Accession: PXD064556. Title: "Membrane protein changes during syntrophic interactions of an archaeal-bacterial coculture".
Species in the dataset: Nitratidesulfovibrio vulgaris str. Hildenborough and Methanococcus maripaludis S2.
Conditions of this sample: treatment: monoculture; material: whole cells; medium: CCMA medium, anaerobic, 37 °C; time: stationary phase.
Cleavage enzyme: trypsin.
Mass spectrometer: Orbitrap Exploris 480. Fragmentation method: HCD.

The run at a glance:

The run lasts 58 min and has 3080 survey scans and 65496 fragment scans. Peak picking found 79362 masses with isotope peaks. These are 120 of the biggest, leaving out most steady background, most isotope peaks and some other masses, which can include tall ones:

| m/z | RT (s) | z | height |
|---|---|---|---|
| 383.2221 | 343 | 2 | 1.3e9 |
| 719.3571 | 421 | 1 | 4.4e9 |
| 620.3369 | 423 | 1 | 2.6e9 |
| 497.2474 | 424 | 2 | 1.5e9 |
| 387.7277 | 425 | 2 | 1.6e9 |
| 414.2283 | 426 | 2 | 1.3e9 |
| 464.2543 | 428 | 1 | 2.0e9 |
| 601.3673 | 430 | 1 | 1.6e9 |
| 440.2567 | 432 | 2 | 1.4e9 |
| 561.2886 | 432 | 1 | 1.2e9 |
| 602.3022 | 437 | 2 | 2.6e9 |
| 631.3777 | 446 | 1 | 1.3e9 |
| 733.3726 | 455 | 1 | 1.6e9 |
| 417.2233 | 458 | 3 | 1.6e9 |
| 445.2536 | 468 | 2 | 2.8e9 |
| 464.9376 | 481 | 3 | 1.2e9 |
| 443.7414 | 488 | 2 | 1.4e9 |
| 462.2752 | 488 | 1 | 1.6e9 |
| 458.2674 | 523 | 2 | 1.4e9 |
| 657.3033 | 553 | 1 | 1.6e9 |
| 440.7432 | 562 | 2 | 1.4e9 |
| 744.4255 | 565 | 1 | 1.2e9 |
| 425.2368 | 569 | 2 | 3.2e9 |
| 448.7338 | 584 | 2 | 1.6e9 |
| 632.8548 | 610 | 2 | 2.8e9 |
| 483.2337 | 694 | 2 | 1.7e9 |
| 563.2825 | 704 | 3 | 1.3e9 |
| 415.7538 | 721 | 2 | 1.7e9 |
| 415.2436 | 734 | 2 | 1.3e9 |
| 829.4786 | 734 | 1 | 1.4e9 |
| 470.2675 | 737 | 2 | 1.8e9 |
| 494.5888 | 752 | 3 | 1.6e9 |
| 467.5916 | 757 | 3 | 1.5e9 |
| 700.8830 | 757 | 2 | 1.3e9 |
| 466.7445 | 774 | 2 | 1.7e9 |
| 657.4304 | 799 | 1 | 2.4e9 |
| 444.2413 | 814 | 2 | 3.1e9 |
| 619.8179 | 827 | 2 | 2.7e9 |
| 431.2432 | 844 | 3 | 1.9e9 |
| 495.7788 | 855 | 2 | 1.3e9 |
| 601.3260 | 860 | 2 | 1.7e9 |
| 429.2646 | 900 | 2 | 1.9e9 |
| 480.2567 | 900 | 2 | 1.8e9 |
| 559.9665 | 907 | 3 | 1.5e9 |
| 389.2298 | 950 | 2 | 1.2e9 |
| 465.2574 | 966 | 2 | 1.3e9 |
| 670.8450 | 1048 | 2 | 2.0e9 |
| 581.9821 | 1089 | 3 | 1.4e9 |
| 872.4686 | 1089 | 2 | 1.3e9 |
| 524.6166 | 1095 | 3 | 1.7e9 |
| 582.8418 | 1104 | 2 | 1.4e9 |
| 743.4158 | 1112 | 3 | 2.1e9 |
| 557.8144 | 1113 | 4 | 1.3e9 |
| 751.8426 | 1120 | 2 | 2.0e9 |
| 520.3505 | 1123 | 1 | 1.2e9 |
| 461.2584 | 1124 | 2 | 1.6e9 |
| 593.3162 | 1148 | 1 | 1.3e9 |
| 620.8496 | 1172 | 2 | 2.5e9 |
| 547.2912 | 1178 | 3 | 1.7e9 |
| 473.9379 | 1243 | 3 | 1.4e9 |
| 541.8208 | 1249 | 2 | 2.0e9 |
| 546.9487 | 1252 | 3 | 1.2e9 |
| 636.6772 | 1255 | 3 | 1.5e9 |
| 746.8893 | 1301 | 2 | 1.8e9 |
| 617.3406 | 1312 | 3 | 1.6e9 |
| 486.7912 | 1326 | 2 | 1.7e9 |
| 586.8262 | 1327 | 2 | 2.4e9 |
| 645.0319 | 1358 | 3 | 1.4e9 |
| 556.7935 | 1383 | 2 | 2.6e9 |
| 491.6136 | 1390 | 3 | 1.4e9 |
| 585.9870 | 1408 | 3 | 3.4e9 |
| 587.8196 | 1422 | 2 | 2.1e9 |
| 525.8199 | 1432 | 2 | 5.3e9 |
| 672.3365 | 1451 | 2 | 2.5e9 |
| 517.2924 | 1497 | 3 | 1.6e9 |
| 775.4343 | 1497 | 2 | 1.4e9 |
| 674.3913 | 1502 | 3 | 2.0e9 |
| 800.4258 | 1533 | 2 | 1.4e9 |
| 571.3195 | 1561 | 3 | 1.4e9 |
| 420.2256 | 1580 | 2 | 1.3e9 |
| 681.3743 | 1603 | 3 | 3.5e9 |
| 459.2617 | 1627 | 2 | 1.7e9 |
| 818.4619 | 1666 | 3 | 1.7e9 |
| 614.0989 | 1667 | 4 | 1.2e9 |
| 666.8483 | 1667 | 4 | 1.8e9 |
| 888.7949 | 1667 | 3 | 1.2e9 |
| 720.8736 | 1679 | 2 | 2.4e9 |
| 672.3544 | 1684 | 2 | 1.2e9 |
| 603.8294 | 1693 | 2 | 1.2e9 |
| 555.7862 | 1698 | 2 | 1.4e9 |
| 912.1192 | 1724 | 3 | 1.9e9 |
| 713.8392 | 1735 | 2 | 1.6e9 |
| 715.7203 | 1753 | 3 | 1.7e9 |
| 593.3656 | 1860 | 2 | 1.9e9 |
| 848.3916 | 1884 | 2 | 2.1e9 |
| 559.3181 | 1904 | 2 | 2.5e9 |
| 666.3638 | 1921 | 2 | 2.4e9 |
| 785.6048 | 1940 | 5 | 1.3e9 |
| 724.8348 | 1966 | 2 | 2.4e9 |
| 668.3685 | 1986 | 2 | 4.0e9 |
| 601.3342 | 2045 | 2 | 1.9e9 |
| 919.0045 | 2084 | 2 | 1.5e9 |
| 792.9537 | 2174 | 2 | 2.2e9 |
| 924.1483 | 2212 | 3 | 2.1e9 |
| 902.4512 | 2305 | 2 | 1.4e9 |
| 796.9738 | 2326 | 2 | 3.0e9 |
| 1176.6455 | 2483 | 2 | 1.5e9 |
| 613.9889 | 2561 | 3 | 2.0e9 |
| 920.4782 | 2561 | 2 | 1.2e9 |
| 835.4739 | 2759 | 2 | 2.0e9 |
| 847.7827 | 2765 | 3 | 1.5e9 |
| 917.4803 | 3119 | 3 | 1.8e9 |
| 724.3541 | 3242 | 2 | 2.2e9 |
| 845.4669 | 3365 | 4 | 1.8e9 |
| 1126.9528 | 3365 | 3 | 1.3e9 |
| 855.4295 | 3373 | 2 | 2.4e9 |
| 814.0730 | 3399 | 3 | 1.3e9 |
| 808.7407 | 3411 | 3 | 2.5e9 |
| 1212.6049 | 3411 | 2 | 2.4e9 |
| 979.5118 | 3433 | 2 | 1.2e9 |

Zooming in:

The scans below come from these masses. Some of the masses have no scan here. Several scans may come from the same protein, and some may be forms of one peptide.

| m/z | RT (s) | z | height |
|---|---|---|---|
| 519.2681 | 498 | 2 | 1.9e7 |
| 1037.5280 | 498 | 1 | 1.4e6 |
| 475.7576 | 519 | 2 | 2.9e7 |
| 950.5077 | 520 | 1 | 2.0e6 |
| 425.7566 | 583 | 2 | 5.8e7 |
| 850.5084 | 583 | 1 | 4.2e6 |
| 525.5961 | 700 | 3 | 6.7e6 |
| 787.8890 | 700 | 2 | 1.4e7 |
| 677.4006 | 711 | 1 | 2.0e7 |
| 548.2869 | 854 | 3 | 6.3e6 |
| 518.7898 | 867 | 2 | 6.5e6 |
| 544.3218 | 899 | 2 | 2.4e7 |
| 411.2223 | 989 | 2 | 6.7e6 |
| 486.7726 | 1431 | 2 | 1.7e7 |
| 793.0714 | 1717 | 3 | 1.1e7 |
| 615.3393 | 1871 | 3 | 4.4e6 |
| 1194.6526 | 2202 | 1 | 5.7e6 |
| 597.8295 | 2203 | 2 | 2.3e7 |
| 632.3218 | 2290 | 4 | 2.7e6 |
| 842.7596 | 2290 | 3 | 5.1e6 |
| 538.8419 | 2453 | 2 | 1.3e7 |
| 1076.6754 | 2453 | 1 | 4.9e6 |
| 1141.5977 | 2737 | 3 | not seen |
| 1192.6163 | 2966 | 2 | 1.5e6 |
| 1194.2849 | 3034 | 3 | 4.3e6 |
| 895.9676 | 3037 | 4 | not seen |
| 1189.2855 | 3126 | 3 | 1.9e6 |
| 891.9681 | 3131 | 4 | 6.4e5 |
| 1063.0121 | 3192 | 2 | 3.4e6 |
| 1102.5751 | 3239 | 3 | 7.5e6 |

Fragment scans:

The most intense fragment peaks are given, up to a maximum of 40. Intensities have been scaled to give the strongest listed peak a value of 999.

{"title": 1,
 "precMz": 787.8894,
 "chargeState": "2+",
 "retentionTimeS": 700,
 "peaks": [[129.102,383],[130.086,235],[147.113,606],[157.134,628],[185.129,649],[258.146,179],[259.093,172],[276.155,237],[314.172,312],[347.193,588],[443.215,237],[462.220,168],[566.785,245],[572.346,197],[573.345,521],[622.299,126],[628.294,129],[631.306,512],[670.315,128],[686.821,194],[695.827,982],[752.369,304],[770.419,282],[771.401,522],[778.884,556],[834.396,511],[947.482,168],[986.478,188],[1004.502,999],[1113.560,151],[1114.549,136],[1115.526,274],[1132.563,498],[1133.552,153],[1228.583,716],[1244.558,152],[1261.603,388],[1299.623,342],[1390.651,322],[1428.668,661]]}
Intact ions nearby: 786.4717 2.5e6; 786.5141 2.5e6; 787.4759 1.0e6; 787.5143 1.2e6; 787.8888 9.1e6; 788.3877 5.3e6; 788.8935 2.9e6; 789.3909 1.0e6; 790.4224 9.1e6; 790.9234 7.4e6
Call: ALEEQGISREDAEK
Confidence: almost certain, 99%
Close rivals: none found
Interpreted peaks: {"147.11": "y1", "276.16": "y2", "347.19": "y3", "462.22": "y4", "834.40": "y7", "947.48": "y8", "1004.50": "y9", "1132.56": "y10", "566.79": "y10^2", "1261.60": "y11", "631.31": "y11^2", "1390.65": "y12", "695.83": "y12^2", "752.37": "y13^2", "185.13": "b2", "314.17": "b3", "443.22": "b4", "628.29": "b6", "1113.56": "b10", "1228.58": "b11", "1299.62": "b12", "1428.67": "b13", "129.10": "y1-H2O", "130.09": "y1-NH3", "258.15": "y2-H2O", "1114.55": "y10-H2O", "1115.53": "y10-NH3", "622.30": "y11-H2O^2", "686.82": "y12-H2O^2", "157.13": "a2", "778.88": "parent-H2O^2", "259.09": "int. EE"}

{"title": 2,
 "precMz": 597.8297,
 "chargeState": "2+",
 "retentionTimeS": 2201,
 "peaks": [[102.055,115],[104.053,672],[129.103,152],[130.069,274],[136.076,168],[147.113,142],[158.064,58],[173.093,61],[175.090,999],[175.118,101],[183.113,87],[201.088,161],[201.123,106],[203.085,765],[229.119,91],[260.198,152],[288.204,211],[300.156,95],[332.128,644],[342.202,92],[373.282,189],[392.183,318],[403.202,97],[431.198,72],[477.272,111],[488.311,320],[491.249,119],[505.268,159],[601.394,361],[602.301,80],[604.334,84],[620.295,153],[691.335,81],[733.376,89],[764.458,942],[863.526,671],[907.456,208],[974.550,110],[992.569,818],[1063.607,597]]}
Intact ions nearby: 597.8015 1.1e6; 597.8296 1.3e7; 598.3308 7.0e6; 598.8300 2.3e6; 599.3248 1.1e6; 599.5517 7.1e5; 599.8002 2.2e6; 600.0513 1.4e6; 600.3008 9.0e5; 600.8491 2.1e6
Call: MAEVYLDILK
Confidence: almost certain, 99%
Close rivals: none found
Interpreted peaks: {"147.11": "y1", "260.20": "y2", "373.28": "y3", "488.31": "y4", "601.39": "y5", "764.46": "y6", "863.53": "y7", "992.57": "y8", "1063.61": "y9", "203.09": "b2", "332.13": "b3", "431.20": "b4", "129.10": "y1-H2O", "974.55": "y8-H2O", "175.09": "a2", "403.20": "a4", "173.09": "int. AE-CO", "201.09": "int. AE", "201.12": "int. EV-CO", "229.12": "int. EV", "300.16": "int. AEV", "342.20": "int. LDI", "392.18": "int. EVY", "491.25": "int. VYLD", "505.27": "int. EVYL", "102.06": "imm(E)", "104.05": "imm(M)", "136.08": "imm(Y)"}

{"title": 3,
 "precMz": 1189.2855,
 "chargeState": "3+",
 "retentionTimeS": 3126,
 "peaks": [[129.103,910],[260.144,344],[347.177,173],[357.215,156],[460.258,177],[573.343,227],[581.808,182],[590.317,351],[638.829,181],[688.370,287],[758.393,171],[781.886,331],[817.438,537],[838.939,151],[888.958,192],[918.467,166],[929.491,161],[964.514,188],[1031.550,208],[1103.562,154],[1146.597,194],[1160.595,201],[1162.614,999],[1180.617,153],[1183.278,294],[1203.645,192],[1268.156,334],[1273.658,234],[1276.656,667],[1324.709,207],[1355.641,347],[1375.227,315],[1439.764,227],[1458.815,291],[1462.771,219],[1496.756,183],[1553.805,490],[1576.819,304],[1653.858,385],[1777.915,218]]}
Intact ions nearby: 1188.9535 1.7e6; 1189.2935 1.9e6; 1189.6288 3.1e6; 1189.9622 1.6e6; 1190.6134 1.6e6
Call: MKSILDETIELSSDLISIN[Deamidated]SVNPTFGGIGEKEK
Confidence: more likely than not, 70%
Close rivals: MKSILDETIEISSDLISIN[Deamidated]SVNPTFGGIGEKEK (less likely, 10%)
Mass alone cannot separate the I and L versions.
Interpreted peaks (first sequence): {"590.32": "y5", "817.44": "y8", "964.51": "y9", "1162.61": "y11", "581.81": "y11^2", "1276.66": "y12", "638.83": "y12^2", "1462.77": "y14", "1777.92": "y17", "1103.56": "y21^2", "1203.65": "y23^2", "1268.16": "y24^2", "1324.71": "y25^2", "1375.23": "y26^2", "1553.81": "y29^2", "1653.86": "y31^2", "260.14": "b2", "347.18": "b3", "460.26": "b4", "573.34": "b5", "688.37": "b6", "918.47": "b8", "1031.55": "b9", "1160.60": "b10", "1273.66": "b11", "781.89": "b14^2", "129.10": "y1-H2O", "929.49": "b17-H2O^2", "1183.28": "parent-H2O^3"}

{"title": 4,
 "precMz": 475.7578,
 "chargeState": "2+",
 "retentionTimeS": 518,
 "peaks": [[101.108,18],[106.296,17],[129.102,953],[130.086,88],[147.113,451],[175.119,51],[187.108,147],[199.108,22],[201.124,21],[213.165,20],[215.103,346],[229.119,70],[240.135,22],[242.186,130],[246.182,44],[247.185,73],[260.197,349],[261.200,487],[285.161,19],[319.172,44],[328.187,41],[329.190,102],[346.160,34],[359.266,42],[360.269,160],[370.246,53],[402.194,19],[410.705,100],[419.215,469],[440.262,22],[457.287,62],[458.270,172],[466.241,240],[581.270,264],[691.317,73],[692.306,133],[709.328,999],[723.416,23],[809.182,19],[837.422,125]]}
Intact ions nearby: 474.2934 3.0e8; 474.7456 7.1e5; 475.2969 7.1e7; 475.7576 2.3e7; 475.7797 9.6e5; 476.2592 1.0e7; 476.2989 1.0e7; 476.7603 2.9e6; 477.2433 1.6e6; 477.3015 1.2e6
Call: IKQDFGSR
Confidence: almost certain, 99%
Close rivals: none found
Interpreted peaks: {"175.12": "y1", "319.17": "y3", "466.24": "y4", "581.27": "y5", "709.33": "y6", "837.42": "y7", "419.22": "y7^2", "242.19": "b2", "370.25": "b3", "691.32": "y6-H2O", "692.31": "y6-NH3", "346.16": "y6-H2O^2", "410.71": "y7-NH3^2", "101.11": "imm(K)"}

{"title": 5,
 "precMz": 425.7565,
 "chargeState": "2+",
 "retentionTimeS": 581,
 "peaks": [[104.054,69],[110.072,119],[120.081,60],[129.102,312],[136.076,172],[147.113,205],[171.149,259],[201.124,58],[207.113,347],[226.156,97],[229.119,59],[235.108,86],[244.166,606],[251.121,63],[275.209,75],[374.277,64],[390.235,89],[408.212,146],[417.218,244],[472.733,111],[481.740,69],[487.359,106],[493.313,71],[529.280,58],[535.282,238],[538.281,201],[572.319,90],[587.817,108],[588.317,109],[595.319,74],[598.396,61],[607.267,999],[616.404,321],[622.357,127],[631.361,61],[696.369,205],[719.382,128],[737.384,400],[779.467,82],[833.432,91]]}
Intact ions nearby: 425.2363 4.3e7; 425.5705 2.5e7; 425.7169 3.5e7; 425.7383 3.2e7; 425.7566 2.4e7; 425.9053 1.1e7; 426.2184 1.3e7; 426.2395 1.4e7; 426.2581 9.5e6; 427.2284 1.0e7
Call: AYEIVKK
Confidence: almost certain, 99%
Close rivals: none found
Interpreted peaks: {"147.11": "y1", "275.21": "y2", "374.28": "y3", "487.36": "y4", "616.40": "y5", "779.47": "y6", "390.24": "y6^2", "235.11": "b2", "129.10": "y1-H2O", "598.40": "y5-H2O", "207.11": "a2", "136.08": "imm(Y)"}

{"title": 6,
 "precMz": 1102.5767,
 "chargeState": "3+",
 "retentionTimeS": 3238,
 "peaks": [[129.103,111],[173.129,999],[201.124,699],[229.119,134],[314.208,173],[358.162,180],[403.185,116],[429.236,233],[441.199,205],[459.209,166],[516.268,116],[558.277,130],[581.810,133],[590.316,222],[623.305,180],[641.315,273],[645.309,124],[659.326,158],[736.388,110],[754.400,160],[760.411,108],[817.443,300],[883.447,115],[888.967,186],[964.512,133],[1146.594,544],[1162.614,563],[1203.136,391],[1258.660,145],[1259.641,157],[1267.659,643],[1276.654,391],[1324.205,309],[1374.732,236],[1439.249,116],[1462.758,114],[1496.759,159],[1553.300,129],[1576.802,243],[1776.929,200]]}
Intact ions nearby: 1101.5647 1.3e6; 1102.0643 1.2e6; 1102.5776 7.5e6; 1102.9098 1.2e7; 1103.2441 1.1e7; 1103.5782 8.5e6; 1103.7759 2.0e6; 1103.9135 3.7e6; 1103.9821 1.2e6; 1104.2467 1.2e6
Call: SILDETIELSSDLISINSVNPTFGGIGEKEK
Confidence: more likely than not, 75%
Close rivals: SILDETIEISSDLISINSVNPTFGGIGEKEK (less likely, 25%)
Mass alone cannot separate the I and L versions.
Interpreted peaks (first sequence): {"590.32": "y5", "817.44": "y8", "964.51": "y9", "1162.61": "y11", "581.81": "y11^2", "1276.65": "y12", "1462.76": "y14", "1576.80": "y15", "1776.93": "y17", "888.97": "y17^2", "1146.59": "y22^2", "1203.14": "y23^2", "1267.66": "y24^2", "1324.21": "y25^2", "1374.73": "y26^2", "1439.25": "y27^2", "1496.76": "y28^2", "1553.30": "y29^2", "201.12": "b2", "314.21": "b3", "429.24": "b4", "558.28": "b5", "659.33": "b6", "129.10": "y1-H2O", "516.27": "y4-NH3", "1259.64": "y12-NH3", "641.32": "b6-H2O", "754.40": "b7-H2O", "883.45": "b8-H2O", "173.13": "a2", "229.12": "int. LD", "358.16": "int. LDE", "403.19": "int. LSSD", "459.21": "int. LDET"}

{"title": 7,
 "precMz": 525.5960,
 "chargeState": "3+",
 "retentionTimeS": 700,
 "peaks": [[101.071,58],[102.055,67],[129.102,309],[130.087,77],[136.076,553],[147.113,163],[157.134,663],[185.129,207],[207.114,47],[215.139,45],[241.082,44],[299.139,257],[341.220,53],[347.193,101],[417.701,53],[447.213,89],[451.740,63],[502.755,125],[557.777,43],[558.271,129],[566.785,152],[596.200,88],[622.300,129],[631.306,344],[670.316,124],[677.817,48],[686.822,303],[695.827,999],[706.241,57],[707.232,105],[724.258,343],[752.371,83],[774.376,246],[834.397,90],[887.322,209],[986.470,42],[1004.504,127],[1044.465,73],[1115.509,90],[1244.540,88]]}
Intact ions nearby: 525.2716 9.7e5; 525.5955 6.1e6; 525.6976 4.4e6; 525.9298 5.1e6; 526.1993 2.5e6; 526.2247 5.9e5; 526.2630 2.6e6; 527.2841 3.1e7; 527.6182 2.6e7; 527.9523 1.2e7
The same neutral mass as scan 1, in a different charge state and at about the same time. Recurring here: that scan's y1, y3, y7, y9, y10^2, y11^2, y12^2 and y13^2.
Call: ALEEQGISREDAEK
Confidence: almost certain, 99%
Close rivals: none found
Interpreted peaks: {"147.11": "y1", "347.19": "y3", "834.40": "y7", "417.70": "y7^2", "1004.50": "y9", "502.76": "y9^2", "566.79": "y10^2", "631.31": "y11^2", "695.83": "y12^2", "752.37": "y13^2", "185.13": "b2", "129.10": "y1-H2O", "130.09": "y1-NH3", "557.78": "y10-H2O^2", "558.27": "y10-NH3^2", "622.30": "y11-H2O^2", "686.82": "y12-H2O^2", "157.13": "a2", "101.07": "imm(Q)", "102.06": "imm(E)"}

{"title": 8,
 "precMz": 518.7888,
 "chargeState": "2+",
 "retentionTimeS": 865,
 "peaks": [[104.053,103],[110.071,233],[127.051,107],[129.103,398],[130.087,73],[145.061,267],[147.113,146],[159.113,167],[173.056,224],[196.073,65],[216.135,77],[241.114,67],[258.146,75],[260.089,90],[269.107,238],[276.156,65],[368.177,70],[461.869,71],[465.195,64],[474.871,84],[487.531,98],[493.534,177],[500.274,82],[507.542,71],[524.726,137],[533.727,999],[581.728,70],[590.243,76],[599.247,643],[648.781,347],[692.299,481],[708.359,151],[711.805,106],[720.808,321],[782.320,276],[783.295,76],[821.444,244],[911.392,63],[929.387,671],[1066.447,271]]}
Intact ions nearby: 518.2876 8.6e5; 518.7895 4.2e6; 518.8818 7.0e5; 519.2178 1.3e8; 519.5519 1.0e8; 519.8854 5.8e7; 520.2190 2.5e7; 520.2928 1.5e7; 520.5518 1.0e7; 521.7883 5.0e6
Call: SKLFEEGVK
Confidence: highly likely, 90%
Close rivals: none found
Interpreted peaks: {"147.11": "y1", "708.36": "y6", "821.44": "y7", "216.14": "b2", "129.10": "y1-H2O", "130.09": "y1-NH3"}

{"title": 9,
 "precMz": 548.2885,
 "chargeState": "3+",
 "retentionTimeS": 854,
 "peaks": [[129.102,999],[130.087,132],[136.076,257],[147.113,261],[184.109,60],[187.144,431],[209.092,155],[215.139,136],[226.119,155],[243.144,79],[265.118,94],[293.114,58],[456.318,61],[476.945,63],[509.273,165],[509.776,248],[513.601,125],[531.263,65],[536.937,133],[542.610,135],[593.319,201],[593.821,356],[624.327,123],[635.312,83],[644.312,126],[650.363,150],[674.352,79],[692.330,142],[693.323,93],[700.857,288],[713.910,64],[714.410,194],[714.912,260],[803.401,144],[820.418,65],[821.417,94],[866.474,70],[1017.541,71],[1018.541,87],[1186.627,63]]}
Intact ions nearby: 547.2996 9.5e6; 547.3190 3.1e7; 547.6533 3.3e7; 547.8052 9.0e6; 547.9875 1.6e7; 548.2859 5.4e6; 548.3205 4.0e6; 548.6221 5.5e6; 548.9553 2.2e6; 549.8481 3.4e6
Call: NKLEEYNKNYSIK
Confidence: almost certain, 99%
Close rivals: none found
Interpreted peaks: {"147.11": "y1", "624.33": "y5", "866.47": "y7", "644.31": "y10^2", "700.86": "y11^2", "243.14": "b2", "692.33": "b11^2", "129.10": "y1-H2O", "130.09": "y1-NH3", "635.31": "y10-H2O^2", "226.12": "b2-NH3", "542.61": "parent-NH3^3", "136.08": "imm(Y)"}

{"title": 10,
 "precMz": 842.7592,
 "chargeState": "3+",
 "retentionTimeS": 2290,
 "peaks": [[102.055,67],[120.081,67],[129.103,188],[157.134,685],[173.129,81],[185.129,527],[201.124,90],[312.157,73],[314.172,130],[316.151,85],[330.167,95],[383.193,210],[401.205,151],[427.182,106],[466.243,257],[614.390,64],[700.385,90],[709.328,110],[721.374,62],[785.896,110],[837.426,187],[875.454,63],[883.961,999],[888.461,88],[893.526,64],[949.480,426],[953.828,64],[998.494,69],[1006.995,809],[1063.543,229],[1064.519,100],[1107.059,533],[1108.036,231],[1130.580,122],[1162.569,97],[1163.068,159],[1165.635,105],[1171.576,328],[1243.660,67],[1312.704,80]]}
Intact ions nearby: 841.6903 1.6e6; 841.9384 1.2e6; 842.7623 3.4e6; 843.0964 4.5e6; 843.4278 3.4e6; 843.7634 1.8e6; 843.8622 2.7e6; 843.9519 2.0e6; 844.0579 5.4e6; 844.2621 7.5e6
Relative to scan 4, the neutral mass is about 1575.75 Da heavier. Recurring here: scan 4's y4, y6 and y7.
Call: ALESIDMPVEEFSKIKQDFGSR
Confidence: almost certain, 99%
Close rivals: none found
Interpreted peaks: {"466.24": "y4", "709.33": "y6", "837.43": "y7", "1165.64": "y10", "1312.70": "y11", "721.37": "y12^2", "785.90": "y13^2", "883.96": "y15^2", "949.48": "y16^2", "1007.00": "y17^2", "1063.54": "y18^2", "1107.06": "y19^2", "1171.58": "y20^2", "185.13": "b2", "314.17": "b3", "401.21": "b4", "875.45": "y15-NH3^2", "1162.57": "y20-H2O^2", "1163.07": "y20-NH3^2", "383.19": "b4-H2O", "157.13": "a2", "173.13": "int. SI-CO", "201.12": "int. SI", "312.16": "int. LES-H2O", "316.15": "int. SID", "330.17": "int. LES", "102.06": "imm(E)", "120.08": "imm(F)"}

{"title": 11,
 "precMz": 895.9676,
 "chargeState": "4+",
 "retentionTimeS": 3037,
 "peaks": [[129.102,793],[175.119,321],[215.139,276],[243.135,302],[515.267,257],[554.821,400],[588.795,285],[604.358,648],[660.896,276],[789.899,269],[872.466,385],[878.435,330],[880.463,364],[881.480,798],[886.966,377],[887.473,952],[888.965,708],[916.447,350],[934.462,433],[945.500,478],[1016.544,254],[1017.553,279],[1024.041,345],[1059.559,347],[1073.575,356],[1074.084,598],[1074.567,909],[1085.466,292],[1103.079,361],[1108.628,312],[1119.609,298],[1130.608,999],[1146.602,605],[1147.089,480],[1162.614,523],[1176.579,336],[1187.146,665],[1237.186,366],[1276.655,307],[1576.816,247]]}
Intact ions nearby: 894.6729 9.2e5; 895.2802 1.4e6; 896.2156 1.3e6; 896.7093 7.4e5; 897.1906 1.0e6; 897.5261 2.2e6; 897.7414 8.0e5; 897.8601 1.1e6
Call: M[Oxidation]KSILDETIELSSDLISINSVNPTFGGIGEKEK
Confidence: more likely than not, 65%
Close rivals: M[Oxidation]KSILDETIEISSDLISINSVNPTFGGIGEKEK (less likely, 25%)
Mass alone cannot separate the I and L versions.
Interpreted peaks (first sequence): {"1162.61": "y11", "1276.66": "y12", "1576.82": "y15", "888.97": "y17^2", "945.50": "y18^2", "1059.56": "y20^2", "1103.08": "y21^2", "1146.60": "y22^2", "1073.58": "y30^3", "934.46": "b8", "1176.58": "b10", "588.80": "b10^2", "129.10": "y1-H2O", "880.46": "y17-NH3^2", "916.45": "b8-H2O", "515.27": "b9-H2O^2"}

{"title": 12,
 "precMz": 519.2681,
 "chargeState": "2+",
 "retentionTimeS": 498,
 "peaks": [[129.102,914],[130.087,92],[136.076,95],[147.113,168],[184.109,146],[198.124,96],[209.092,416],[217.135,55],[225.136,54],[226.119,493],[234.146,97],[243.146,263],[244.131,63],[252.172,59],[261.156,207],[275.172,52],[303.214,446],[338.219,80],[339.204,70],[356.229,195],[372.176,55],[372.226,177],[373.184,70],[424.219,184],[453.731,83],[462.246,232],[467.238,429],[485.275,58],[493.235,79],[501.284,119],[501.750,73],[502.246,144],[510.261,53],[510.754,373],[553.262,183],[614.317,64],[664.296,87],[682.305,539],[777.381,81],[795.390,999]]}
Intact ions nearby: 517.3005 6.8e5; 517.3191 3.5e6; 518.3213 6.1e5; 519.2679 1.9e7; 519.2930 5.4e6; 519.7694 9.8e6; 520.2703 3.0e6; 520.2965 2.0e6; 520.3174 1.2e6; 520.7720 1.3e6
Against scan 9, the neutral mass is about 605.32 Da lighter. The peaks in common include scan 9's b2 and y1. Moved by the same mass: scan 9's y7 to 261.16 (y2 here).
Call: NKLEEYNK
Confidence: almost certain, 99%
Close rivals: none found
Interpreted peaks: {"147.11": "y1", "261.16": "y2", "424.22": "y3", "553.26": "y4", "682.31": "y5", "795.39": "y6", "462.25": "y7^2", "243.15": "b2", "356.23": "b3", "485.28": "b4", "614.32": "b5", "777.38": "b6", "129.10": "y1-H2O", "130.09": "y1-NH3", "244.13": "y2-NH3", "664.30": "y5-H2O", "453.73": "y7-NH3^2", "225.14": "b2-H2O", "226.12": "b2-NH3", "338.22": "b3-H2O", "339.20": "b3-NH3", "510.26": "parent-H2O^2", "510.75": "parent-NH3^2", "372.18": "int. LEE", "136.08": "imm(Y)"}

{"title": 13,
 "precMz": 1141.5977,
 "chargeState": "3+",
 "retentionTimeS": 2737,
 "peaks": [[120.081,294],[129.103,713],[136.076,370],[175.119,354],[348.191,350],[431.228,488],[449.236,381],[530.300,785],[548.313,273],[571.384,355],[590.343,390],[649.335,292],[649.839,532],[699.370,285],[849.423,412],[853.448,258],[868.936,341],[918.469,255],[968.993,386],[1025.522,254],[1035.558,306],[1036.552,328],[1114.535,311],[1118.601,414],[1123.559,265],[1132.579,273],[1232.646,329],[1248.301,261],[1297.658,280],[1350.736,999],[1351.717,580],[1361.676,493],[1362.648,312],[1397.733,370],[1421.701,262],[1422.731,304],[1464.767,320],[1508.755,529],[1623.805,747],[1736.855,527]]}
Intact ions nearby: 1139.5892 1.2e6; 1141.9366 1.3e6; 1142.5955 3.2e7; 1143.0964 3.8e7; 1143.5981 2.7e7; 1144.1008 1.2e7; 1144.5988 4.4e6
Call: GLYDKLYGKYDGINPIFNPAFSTFEPTILK picked at isotope +1
Confidence: about even, 55%
Close rivals: none found
Interpreted peaks: {"571.38": "y5", "1035.56": "y9", "1350.74": "y12", "1464.77": "y13", "853.45": "b7", "849.42": "b15^2", "1361.68": "b24^2", "129.10": "y1-H2O", "120.08": "imm(F)", "136.08": "imm(Y)"}

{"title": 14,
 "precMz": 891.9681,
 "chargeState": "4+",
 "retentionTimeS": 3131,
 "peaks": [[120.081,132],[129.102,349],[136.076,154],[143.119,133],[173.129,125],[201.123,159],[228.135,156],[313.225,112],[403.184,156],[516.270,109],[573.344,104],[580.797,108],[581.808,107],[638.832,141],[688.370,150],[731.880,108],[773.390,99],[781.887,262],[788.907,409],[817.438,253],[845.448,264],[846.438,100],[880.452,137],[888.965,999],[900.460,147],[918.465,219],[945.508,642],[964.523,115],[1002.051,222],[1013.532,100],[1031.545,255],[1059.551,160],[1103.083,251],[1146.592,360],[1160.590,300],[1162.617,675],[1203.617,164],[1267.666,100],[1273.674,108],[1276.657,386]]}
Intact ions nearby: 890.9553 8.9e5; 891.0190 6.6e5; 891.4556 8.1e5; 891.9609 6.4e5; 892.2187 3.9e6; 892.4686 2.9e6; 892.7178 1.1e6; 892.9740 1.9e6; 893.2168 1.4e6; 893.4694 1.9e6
Call: MKSILDETIELSSDLISINSVNPTFGGIGEKEK
Confidence: more likely than not, 75%
Close rivals: MKSILDETIEISSDLISINSVNPTFGGIGEKEK (less likely, 25%)
Mass alone cannot separate the I and L versions.
Interpreted peaks (first sequence): {"817.44": "y8", "964.52": "y9", "1162.62": "y11", "581.81": "y11^2", "1276.66": "y12", "638.83": "y12^2", "731.88": "y14^2", "788.91": "y15^2", "845.45": "y16^2", "888.97": "y17^2", "945.51": "y18^2", "1002.05": "y19^2", "1059.55": "y20^2", "1103.08": "y21^2", "1146.59": "y22^2", "1267.67": "y24^2", "573.34": "b5", "688.37": "b6", "918.47": "b8", "1031.55": "b9", "516.27": "b9^2", "1160.59": "b10", "580.80": "b10^2", "1273.67": "b11", "781.89": "b14^2", "129.10": "y1-H2O", "880.45": "y17-NH3^2", "900.46": "b8-H2O", "1013.53": "b9-H2O", "173.13": "int. SI-CO", "201.12": "int. SI", "228.14": "int. IN", "403.18": "int. LSSD", "120.08": "imm(F)"}

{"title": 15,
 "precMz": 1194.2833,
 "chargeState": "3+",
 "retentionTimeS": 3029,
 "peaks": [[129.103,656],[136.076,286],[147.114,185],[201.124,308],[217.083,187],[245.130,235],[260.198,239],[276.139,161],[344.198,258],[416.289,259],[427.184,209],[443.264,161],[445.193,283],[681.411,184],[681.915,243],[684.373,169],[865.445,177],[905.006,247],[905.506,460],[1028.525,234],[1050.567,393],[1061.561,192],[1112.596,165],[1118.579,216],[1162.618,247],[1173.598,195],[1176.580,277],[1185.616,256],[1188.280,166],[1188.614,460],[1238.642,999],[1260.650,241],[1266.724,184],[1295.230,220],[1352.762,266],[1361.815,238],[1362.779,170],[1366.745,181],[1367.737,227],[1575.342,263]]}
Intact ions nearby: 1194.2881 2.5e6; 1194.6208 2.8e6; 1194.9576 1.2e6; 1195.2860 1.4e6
Call: DISEIFDKIDNNFGYPFVVKPIYGGYGDGVLK picked at isotope +1
Confidence: highly likely, 90%
Close rivals: none found
Interpreted peaks: {"147.11": "y1", "260.20": "y2", "416.29": "y4", "865.45": "y9", "1238.64": "y12", "1366.75": "y13", "905.01": "y17^2", "445.19": "b4", "1061.56": "b9", "1176.58": "b10", "129.10": "y1-H2O", "427.18": "b4-H2O", "201.12": "a2", "1188.28": "parent-NH3^3", "344.20": "int. PFV", "443.26": "int. PFVV", "136.08": "imm(Y)", "905.51": "y17^2 iso1", "1188.61": "parent-NH3^3 iso1", "1367.74": "y13 iso1"}

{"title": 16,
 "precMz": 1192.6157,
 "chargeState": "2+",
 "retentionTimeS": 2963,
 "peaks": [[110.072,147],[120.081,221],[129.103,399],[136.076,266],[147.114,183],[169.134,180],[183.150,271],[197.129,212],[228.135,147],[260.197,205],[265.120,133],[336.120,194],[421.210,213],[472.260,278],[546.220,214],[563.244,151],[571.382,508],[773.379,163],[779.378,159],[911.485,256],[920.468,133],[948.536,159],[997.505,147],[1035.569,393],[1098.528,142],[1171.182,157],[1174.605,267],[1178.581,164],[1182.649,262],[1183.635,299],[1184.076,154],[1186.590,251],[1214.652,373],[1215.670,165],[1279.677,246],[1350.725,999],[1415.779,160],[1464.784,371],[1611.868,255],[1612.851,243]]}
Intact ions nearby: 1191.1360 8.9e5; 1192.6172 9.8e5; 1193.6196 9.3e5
Call: YDGINPIFNPAFSTFEPTILK
Confidence: almost certain, 99%
Close rivals: none found
Interpreted peaks: {"147.11": "y1", "260.20": "y2", "571.38": "y5", "948.54": "y8", "1035.57": "y9", "1182.65": "y10", "1350.73": "y12", "1464.78": "y13", "1611.87": "y14", "911.49": "y16^2", "336.12": "b3", "563.24": "b5", "773.38": "b7", "920.47": "b8", "129.10": "y1-H2O", "546.22": "b5-NH3", "1184.08": "parent-NH3^2", "228.14": "int. IN", "472.26": "int. NPIF", "120.08": "imm(F)", "136.08": "imm(Y)"}

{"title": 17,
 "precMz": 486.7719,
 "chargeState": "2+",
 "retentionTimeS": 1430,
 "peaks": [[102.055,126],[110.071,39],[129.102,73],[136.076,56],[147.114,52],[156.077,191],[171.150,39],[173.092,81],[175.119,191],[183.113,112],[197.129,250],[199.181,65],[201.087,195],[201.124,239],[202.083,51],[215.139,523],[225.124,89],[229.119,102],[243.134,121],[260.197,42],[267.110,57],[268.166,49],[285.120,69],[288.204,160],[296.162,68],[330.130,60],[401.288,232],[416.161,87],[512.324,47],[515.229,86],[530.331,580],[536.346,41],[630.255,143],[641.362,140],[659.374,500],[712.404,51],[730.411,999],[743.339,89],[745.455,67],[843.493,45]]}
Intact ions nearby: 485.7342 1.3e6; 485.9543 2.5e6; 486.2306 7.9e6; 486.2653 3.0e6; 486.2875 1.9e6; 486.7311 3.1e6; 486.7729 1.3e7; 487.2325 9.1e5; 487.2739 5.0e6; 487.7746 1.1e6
Call: ELAEEIIR
Confidence: almost certain, 99%
Close rivals: none found
Interpreted peaks: {"175.12": "y1", "288.20": "y2", "401.29": "y3", "530.33": "y4", "659.37": "y5", "730.41": "y6", "843.49": "y7", "243.13": "b2", "512.32": "y4-H2O", "641.36": "y5-H2O", "712.40": "y6-H2O", "225.12": "b2-H2O", "296.16": "b3-H2O", "102.06": "a1", "215.14": "a2", "173.09": "int. AE-CO", "201.09": "int. AE", "330.13": "int. AEE"}

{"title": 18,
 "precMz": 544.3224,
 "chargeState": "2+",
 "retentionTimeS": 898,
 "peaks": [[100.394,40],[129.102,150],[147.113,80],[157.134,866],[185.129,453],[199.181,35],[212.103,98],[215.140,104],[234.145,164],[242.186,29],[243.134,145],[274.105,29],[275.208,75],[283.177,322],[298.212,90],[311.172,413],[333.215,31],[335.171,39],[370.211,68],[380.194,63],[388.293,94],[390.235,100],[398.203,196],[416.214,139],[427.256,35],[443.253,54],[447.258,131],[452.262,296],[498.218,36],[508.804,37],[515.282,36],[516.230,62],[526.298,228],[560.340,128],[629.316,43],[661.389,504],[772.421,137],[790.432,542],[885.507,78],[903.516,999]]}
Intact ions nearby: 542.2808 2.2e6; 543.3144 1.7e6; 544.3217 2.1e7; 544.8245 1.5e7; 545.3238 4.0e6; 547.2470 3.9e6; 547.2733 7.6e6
Call: AILETGDLKK
Confidence: almost certain, 99%
Close rivals: none found
Interpreted peaks: {"147.11": "y1", "275.21": "y2", "388.29": "y3", "560.34": "y5", "661.39": "y6", "790.43": "y7", "903.52": "y8", "452.26": "y8^2", "508.80": "y9^2", "185.13": "b2", "298.21": "b3", "427.26": "b4", "129.10": "y1-H2O", "772.42": "y7-H2O", "885.51": "y8-H2O", "443.25": "y8-H2O^2", "157.13": "a2", "215.14": "int. LE-CO", "242.19": "int. LK", "243.13": "int. LE", "274.11": "int. TGD"}

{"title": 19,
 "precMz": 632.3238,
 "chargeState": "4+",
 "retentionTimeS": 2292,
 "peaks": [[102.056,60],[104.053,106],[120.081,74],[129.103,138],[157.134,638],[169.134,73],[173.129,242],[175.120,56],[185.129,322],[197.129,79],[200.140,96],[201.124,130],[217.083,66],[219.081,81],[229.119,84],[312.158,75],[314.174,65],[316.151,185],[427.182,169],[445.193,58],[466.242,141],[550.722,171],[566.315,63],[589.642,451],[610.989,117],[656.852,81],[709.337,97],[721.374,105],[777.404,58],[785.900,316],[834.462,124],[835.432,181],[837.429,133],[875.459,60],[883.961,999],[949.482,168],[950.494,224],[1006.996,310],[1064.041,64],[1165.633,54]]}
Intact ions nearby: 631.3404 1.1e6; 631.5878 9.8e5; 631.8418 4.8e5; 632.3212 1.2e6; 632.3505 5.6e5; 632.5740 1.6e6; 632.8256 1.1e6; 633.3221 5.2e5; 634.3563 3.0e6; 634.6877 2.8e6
Same neutral mass as scan 10, in a different charge state and at about the same time. Shared peaks include that scan's y6, y7, y10, y12^2, y13^2, y15^2, y16^2 and y17^2.
Call: ALESIDMPVEEFSKIKQDFGSR
Confidence: almost certain, 99%
Close rivals: none found
Interpreted peaks: {"175.12": "y1", "466.24": "y4", "709.34": "y6", "837.43": "y7", "950.49": "y8", "1165.63": "y10", "656.85": "y11^2", "721.37": "y12^2", "785.90": "y13^2", "835.43": "y14^2", "883.96": "y15^2", "589.64": "y15^3", "949.48": "y16^2", "1007.00": "y17^2", "185.13": "b2", "314.17": "b3", "875.46": "y15-NH3^2", "157.13": "a2", "169.13": "int. PV-CO", "173.13": "int. SI-CO", "197.13": "int. PV", "201.12": "int. SI", "217.08": "int. ES", "229.12": "int. ID", "316.15": "int. SID", "445.19": "int. ESID", "102.06": "imm(E)", "104.05": "imm(M)", "120.08": "imm(F)"}

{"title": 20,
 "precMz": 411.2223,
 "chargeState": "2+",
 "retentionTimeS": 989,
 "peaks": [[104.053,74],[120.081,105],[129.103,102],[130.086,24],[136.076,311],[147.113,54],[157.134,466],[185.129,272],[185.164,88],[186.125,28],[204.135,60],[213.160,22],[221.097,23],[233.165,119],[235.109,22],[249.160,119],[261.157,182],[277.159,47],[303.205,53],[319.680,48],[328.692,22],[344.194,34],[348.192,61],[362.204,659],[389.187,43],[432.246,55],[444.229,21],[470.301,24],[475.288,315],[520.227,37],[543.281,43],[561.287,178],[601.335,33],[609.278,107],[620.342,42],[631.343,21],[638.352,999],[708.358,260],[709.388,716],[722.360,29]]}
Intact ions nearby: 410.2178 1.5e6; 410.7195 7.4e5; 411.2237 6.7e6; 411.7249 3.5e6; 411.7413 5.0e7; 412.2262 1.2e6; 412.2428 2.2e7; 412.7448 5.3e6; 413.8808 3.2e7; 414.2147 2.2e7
Call: LFEEGVK
Confidence: highly likely, 85%
Close rivals: none found
Interpreted peaks: {"147.11": "y1", "303.21": "y3", "432.25": "y4", "561.29": "y5", "708.36": "y6", "261.16": "b2", "129.10": "y1-H2O", "130.09": "y1-NH3", "543.28": "y5-H2O", "233.17": "a2", "362.20": "a3", "120.08": "imm(F)"}
Probably mixed in: LAYITGGK (2+, m/z 411.74): b2 185.13, y2 204.14, b3 348.19, y5 475.29, y6 638.35, y7 709.39

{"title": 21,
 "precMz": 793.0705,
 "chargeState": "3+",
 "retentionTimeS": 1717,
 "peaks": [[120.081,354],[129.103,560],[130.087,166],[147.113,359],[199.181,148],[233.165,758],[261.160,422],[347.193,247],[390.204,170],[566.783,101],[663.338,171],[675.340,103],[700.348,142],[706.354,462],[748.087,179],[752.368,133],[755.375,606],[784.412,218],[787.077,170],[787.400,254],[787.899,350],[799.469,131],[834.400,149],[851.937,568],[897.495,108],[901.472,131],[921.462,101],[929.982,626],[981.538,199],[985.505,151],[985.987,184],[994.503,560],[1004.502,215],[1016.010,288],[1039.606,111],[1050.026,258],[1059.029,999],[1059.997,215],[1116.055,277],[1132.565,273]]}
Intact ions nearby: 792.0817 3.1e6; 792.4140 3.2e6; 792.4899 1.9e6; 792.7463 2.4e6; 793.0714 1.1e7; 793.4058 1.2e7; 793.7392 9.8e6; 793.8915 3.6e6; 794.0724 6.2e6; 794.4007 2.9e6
Relative to scan 7, this peptide measures about 802.42 Da heavier. The peaks in common include that scan's y1, y3, y7, y9, y10^2 and y13^2.
Call: LFEEGVKALEEQGISREDAEK
Confidence: almost certain, 99%
Close rivals: none found
Interpreted peaks: {"147.11": "y1", "347.19": "y3", "834.40": "y7", "1004.50": "y9", "1132.57": "y10", "566.78": "y10^2", "752.37": "y13^2", "851.94": "y15^2", "901.47": "y16^2", "929.98": "y17^2", "994.50": "y18^2", "663.34": "y18^3", "1059.03": "y19^2", "706.35": "y19^3", "755.38": "y20^3", "261.16": "b2", "390.20": "b3", "675.34": "b6", "1016.01": "b18^2", "1116.06": "b20^2", "129.10": "y1-H2O", "130.09": "y1-NH3", "921.46": "y17-NH3^2", "985.51": "y18-H2O^2", "985.99": "y18-NH3^2", "1050.03": "y19-H2O^2", "233.17": "a2", "787.40": "parent-NH3^3", "120.08": "imm(F)"}

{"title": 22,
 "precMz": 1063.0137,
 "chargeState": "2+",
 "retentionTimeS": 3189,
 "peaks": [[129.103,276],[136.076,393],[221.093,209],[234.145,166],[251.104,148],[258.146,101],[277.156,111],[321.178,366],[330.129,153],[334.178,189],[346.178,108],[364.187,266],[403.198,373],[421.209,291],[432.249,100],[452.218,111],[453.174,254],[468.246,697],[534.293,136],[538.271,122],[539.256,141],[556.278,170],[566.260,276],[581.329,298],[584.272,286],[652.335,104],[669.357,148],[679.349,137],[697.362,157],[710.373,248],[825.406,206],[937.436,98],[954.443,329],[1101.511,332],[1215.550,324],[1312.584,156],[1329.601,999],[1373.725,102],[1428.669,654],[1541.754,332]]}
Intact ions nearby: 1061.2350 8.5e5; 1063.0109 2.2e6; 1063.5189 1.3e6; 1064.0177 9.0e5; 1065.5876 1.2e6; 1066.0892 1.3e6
Call: YGLSYLVNNFEDEIFSSK
Confidence: about even, 50%
Close rivals: YGLSYLVNNFEDELFSSK (about even, 50%)
Mass alone cannot separate the I and L versions.
Interpreted peaks (first sequence): {"234.15": "y2", "321.18": "y3", "468.25": "y4", "581.33": "y5", "710.37": "y6", "825.41": "y7", "954.44": "y8", "1101.51": "y9", "1215.55": "y10", "1329.60": "y11", "1428.67": "y12", "1541.75": "y13", "221.09": "b2", "334.18": "b3", "421.21": "b4", "584.27": "b5", "697.36": "b6", "129.10": "y1-H2O", "1312.58": "y11-NH3", "403.20": "b4-H2O", "566.26": "b5-H2O", "679.35": "b6-H2O", "556.28": "a5", "251.10": "int. SY", "258.15": "int. GLS", "277.16": "int. YL", "346.18": "int. LSY-H2O", "364.19": "int. LSY", "136.08": "imm(Y)"}

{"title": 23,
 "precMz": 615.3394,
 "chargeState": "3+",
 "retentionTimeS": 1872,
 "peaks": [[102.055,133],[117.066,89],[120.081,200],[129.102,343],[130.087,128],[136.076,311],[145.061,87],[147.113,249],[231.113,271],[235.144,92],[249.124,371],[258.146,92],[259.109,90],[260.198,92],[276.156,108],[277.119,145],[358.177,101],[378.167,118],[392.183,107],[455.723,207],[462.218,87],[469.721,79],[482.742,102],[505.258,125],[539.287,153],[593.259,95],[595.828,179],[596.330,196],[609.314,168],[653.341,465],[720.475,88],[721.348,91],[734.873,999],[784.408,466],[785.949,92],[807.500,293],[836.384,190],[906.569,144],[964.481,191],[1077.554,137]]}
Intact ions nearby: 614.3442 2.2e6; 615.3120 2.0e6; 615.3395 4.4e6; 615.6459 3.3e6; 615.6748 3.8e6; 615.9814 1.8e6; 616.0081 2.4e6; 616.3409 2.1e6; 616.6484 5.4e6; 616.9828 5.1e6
Call: GSEDNHKGIVSSFLLLK
Confidence: highly likely, 90%
Close rivals: none found
Interpreted peaks: {"147.11": "y1", "260.20": "y2", "807.50": "y7", "906.57": "y8", "785.95": "y14^2", "596.33": "y16^3", "145.06": "b2", "469.72": "b9^2", "129.10": "y1-H2O", "130.09": "y1-NH3", "117.07": "a2", "102.06": "imm(E)", "120.08": "imm(F)"}
Probably mixed in: EFVYDILKDKMGEEK (3+, m/z 615.31): y2 276.16, b2 277.12, y4 462.22, y5 593.26, y7 836.38, y8 964.48

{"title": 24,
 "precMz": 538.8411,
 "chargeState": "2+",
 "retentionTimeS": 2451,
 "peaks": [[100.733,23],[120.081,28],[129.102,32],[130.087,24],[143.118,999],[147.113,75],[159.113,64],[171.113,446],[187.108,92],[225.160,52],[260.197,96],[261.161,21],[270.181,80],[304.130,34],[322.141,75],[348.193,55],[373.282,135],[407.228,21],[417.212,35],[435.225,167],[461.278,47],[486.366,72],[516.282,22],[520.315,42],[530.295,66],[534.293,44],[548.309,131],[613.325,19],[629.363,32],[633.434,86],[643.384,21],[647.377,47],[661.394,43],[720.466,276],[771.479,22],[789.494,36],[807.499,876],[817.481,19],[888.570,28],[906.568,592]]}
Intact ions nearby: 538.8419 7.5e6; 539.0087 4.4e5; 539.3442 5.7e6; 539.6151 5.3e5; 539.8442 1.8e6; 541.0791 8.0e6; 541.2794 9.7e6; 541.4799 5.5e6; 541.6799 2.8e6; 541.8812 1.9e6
Compared with scan 23, this peptide measures about 767.33 Da lighter. Recurring here: scan 23's y1, y2, y7 and y8.
Call: GIVSSFLLLK
Confidence: almost certain, 99%
Close rivals: none found
Interpreted peaks: {"147.11": "y1", "260.20": "y2", "373.28": "y3", "486.37": "y4", "633.43": "y5", "720.47": "y6", "807.50": "y7", "906.57": "y8", "171.11": "b2", "270.18": "b3", "817.48": "b8", "129.10": "y1-H2O", "130.09": "y1-NH3", "789.49": "y7-H2O", "143.12": "a2", "159.11": "int. VS-CO", "187.11": "int. VS", "261.16": "int. FL", "304.13": "int. SSF-H2O", "322.14": "int. SSF", "348.19": "int. SFL", "435.23": "int. SSFL", "461.28": "int. SFLL", "120.08": "imm(F)"}

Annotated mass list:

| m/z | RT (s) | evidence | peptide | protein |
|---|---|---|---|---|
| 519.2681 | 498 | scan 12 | NKLEEYNK | MMP1398 |
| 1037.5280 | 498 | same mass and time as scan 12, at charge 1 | NKLEEYNK | MMP1398 |
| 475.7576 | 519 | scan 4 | IKQDFGSR | Conserved hypothetical archeal protein (Q6LWK5) |
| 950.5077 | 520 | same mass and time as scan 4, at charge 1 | IKQDFGSR | Conserved hypothetical archeal protein (Q6LWK5) |
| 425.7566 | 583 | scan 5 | AYEIVKK | Conserved hypothetical archeal protein (Q6LWK5) |
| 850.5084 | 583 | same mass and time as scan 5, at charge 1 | AYEIVKK | Conserved hypothetical archeal protein (Q6LWK5) |
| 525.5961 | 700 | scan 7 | ALEEQGISREDAEK | Conserved hypothetical archeal protein (Q6LWK5) |
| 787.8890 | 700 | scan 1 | ALEEQGISREDAEK | Conserved hypothetical archeal protein (Q6LWK5) |
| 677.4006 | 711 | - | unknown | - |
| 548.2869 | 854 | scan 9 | NKLEEYNKNYSIK | MMP1398 |
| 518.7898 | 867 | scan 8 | SKLFEEGVK | Conserved hypothetical archeal protein (Q6LWK5) |
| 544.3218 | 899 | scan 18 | AILETGDLKK | Conserved hypothetical archeal protein (Q6LWK5) |
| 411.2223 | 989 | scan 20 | LFEEGVK | Conserved hypothetical archeal protein (Q6LWK5) |
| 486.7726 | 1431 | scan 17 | ELAEEIIR | Conserved hypothetical archeal protein (Q6LWK5) |
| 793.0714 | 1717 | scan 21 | LFEEGVKALEEQGISREDAEK | Conserved hypothetical archeal protein (Q6LWK5) |
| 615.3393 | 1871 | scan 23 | GSEDNHKGIVSSFLLLK | MMP1398 |
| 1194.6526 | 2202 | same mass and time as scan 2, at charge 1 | MAEVYLDILK | MMP1398 |
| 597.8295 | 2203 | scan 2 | MAEVYLDILK | MMP1398 |
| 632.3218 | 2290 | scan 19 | ALESIDMPVEEFSKIKQDFGSR | Conserved hypothetical archeal protein (Q6LWK5) |
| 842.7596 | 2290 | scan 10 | ALESIDMPVEEFSKIKQDFGSR | Conserved hypothetical archeal protein (Q6LWK5) |
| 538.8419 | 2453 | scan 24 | GIVSSFLLLK | MMP1398 |
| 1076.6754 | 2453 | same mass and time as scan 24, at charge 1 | GIVSSFLLLK | MMP1398 |
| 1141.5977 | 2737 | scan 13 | GLYDKLYGKYDGINPIFNPAFSTFEPTILK picked at isotope +1 (uncertain) | MMP1398, if the peptide is right |
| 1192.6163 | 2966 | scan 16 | YDGINPIFNPAFSTFEPTILK | MMP1398 |
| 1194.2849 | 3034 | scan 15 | DISEIFDKIDNNFGYPFVVKPIYGGYGDGVLK picked at isotope +1 | - |
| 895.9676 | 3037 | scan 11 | M[Oxidation]KSILDETIELSSDLISINSVNPTFGGIGEKEK (I or L uncertain) | MMP1398 |
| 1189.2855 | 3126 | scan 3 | MKSILDETIELSSDLISIN[Deamidated]SVNPTFGGIGEKEK (uncertain) | MMP1398, if the peptide is right |
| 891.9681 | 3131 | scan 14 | MKSILDETIELSSDLISINSVNPTFGGIGEKEK (I or L uncertain) | MMP1398 |
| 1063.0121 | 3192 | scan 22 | YGLSYLVNNFEDEIFSSK (I or L uncertain) | MMP1398 |
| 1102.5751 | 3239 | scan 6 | SILDETIELSSDLISINSVNPTFGGIGEKEK (I or L uncertain) | MMP1398 |

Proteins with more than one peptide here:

- Scans 1, 4, 5, 7, 8, 10, 17, 18, 19, 20 and 21: 9 peptides of Conserved hypothetical archeal protein (MMP1704, Q6LWK5). These scans cover residues 33-54, 101-108 and 110-149 of its 151 residues.
- Scans 2, 6, 9, 11, 12, 14, 16, 22, 23 and 24: 9 peptides of Uncharacterized metallohydrolase MMP1398 (MMP1398, Q6LXF3). These scans cover residues 1-33, 39-51, 118-134, 161-178, 243-263 and 406-415 of its 415 residues. Scans 3 and 13 may belong here too.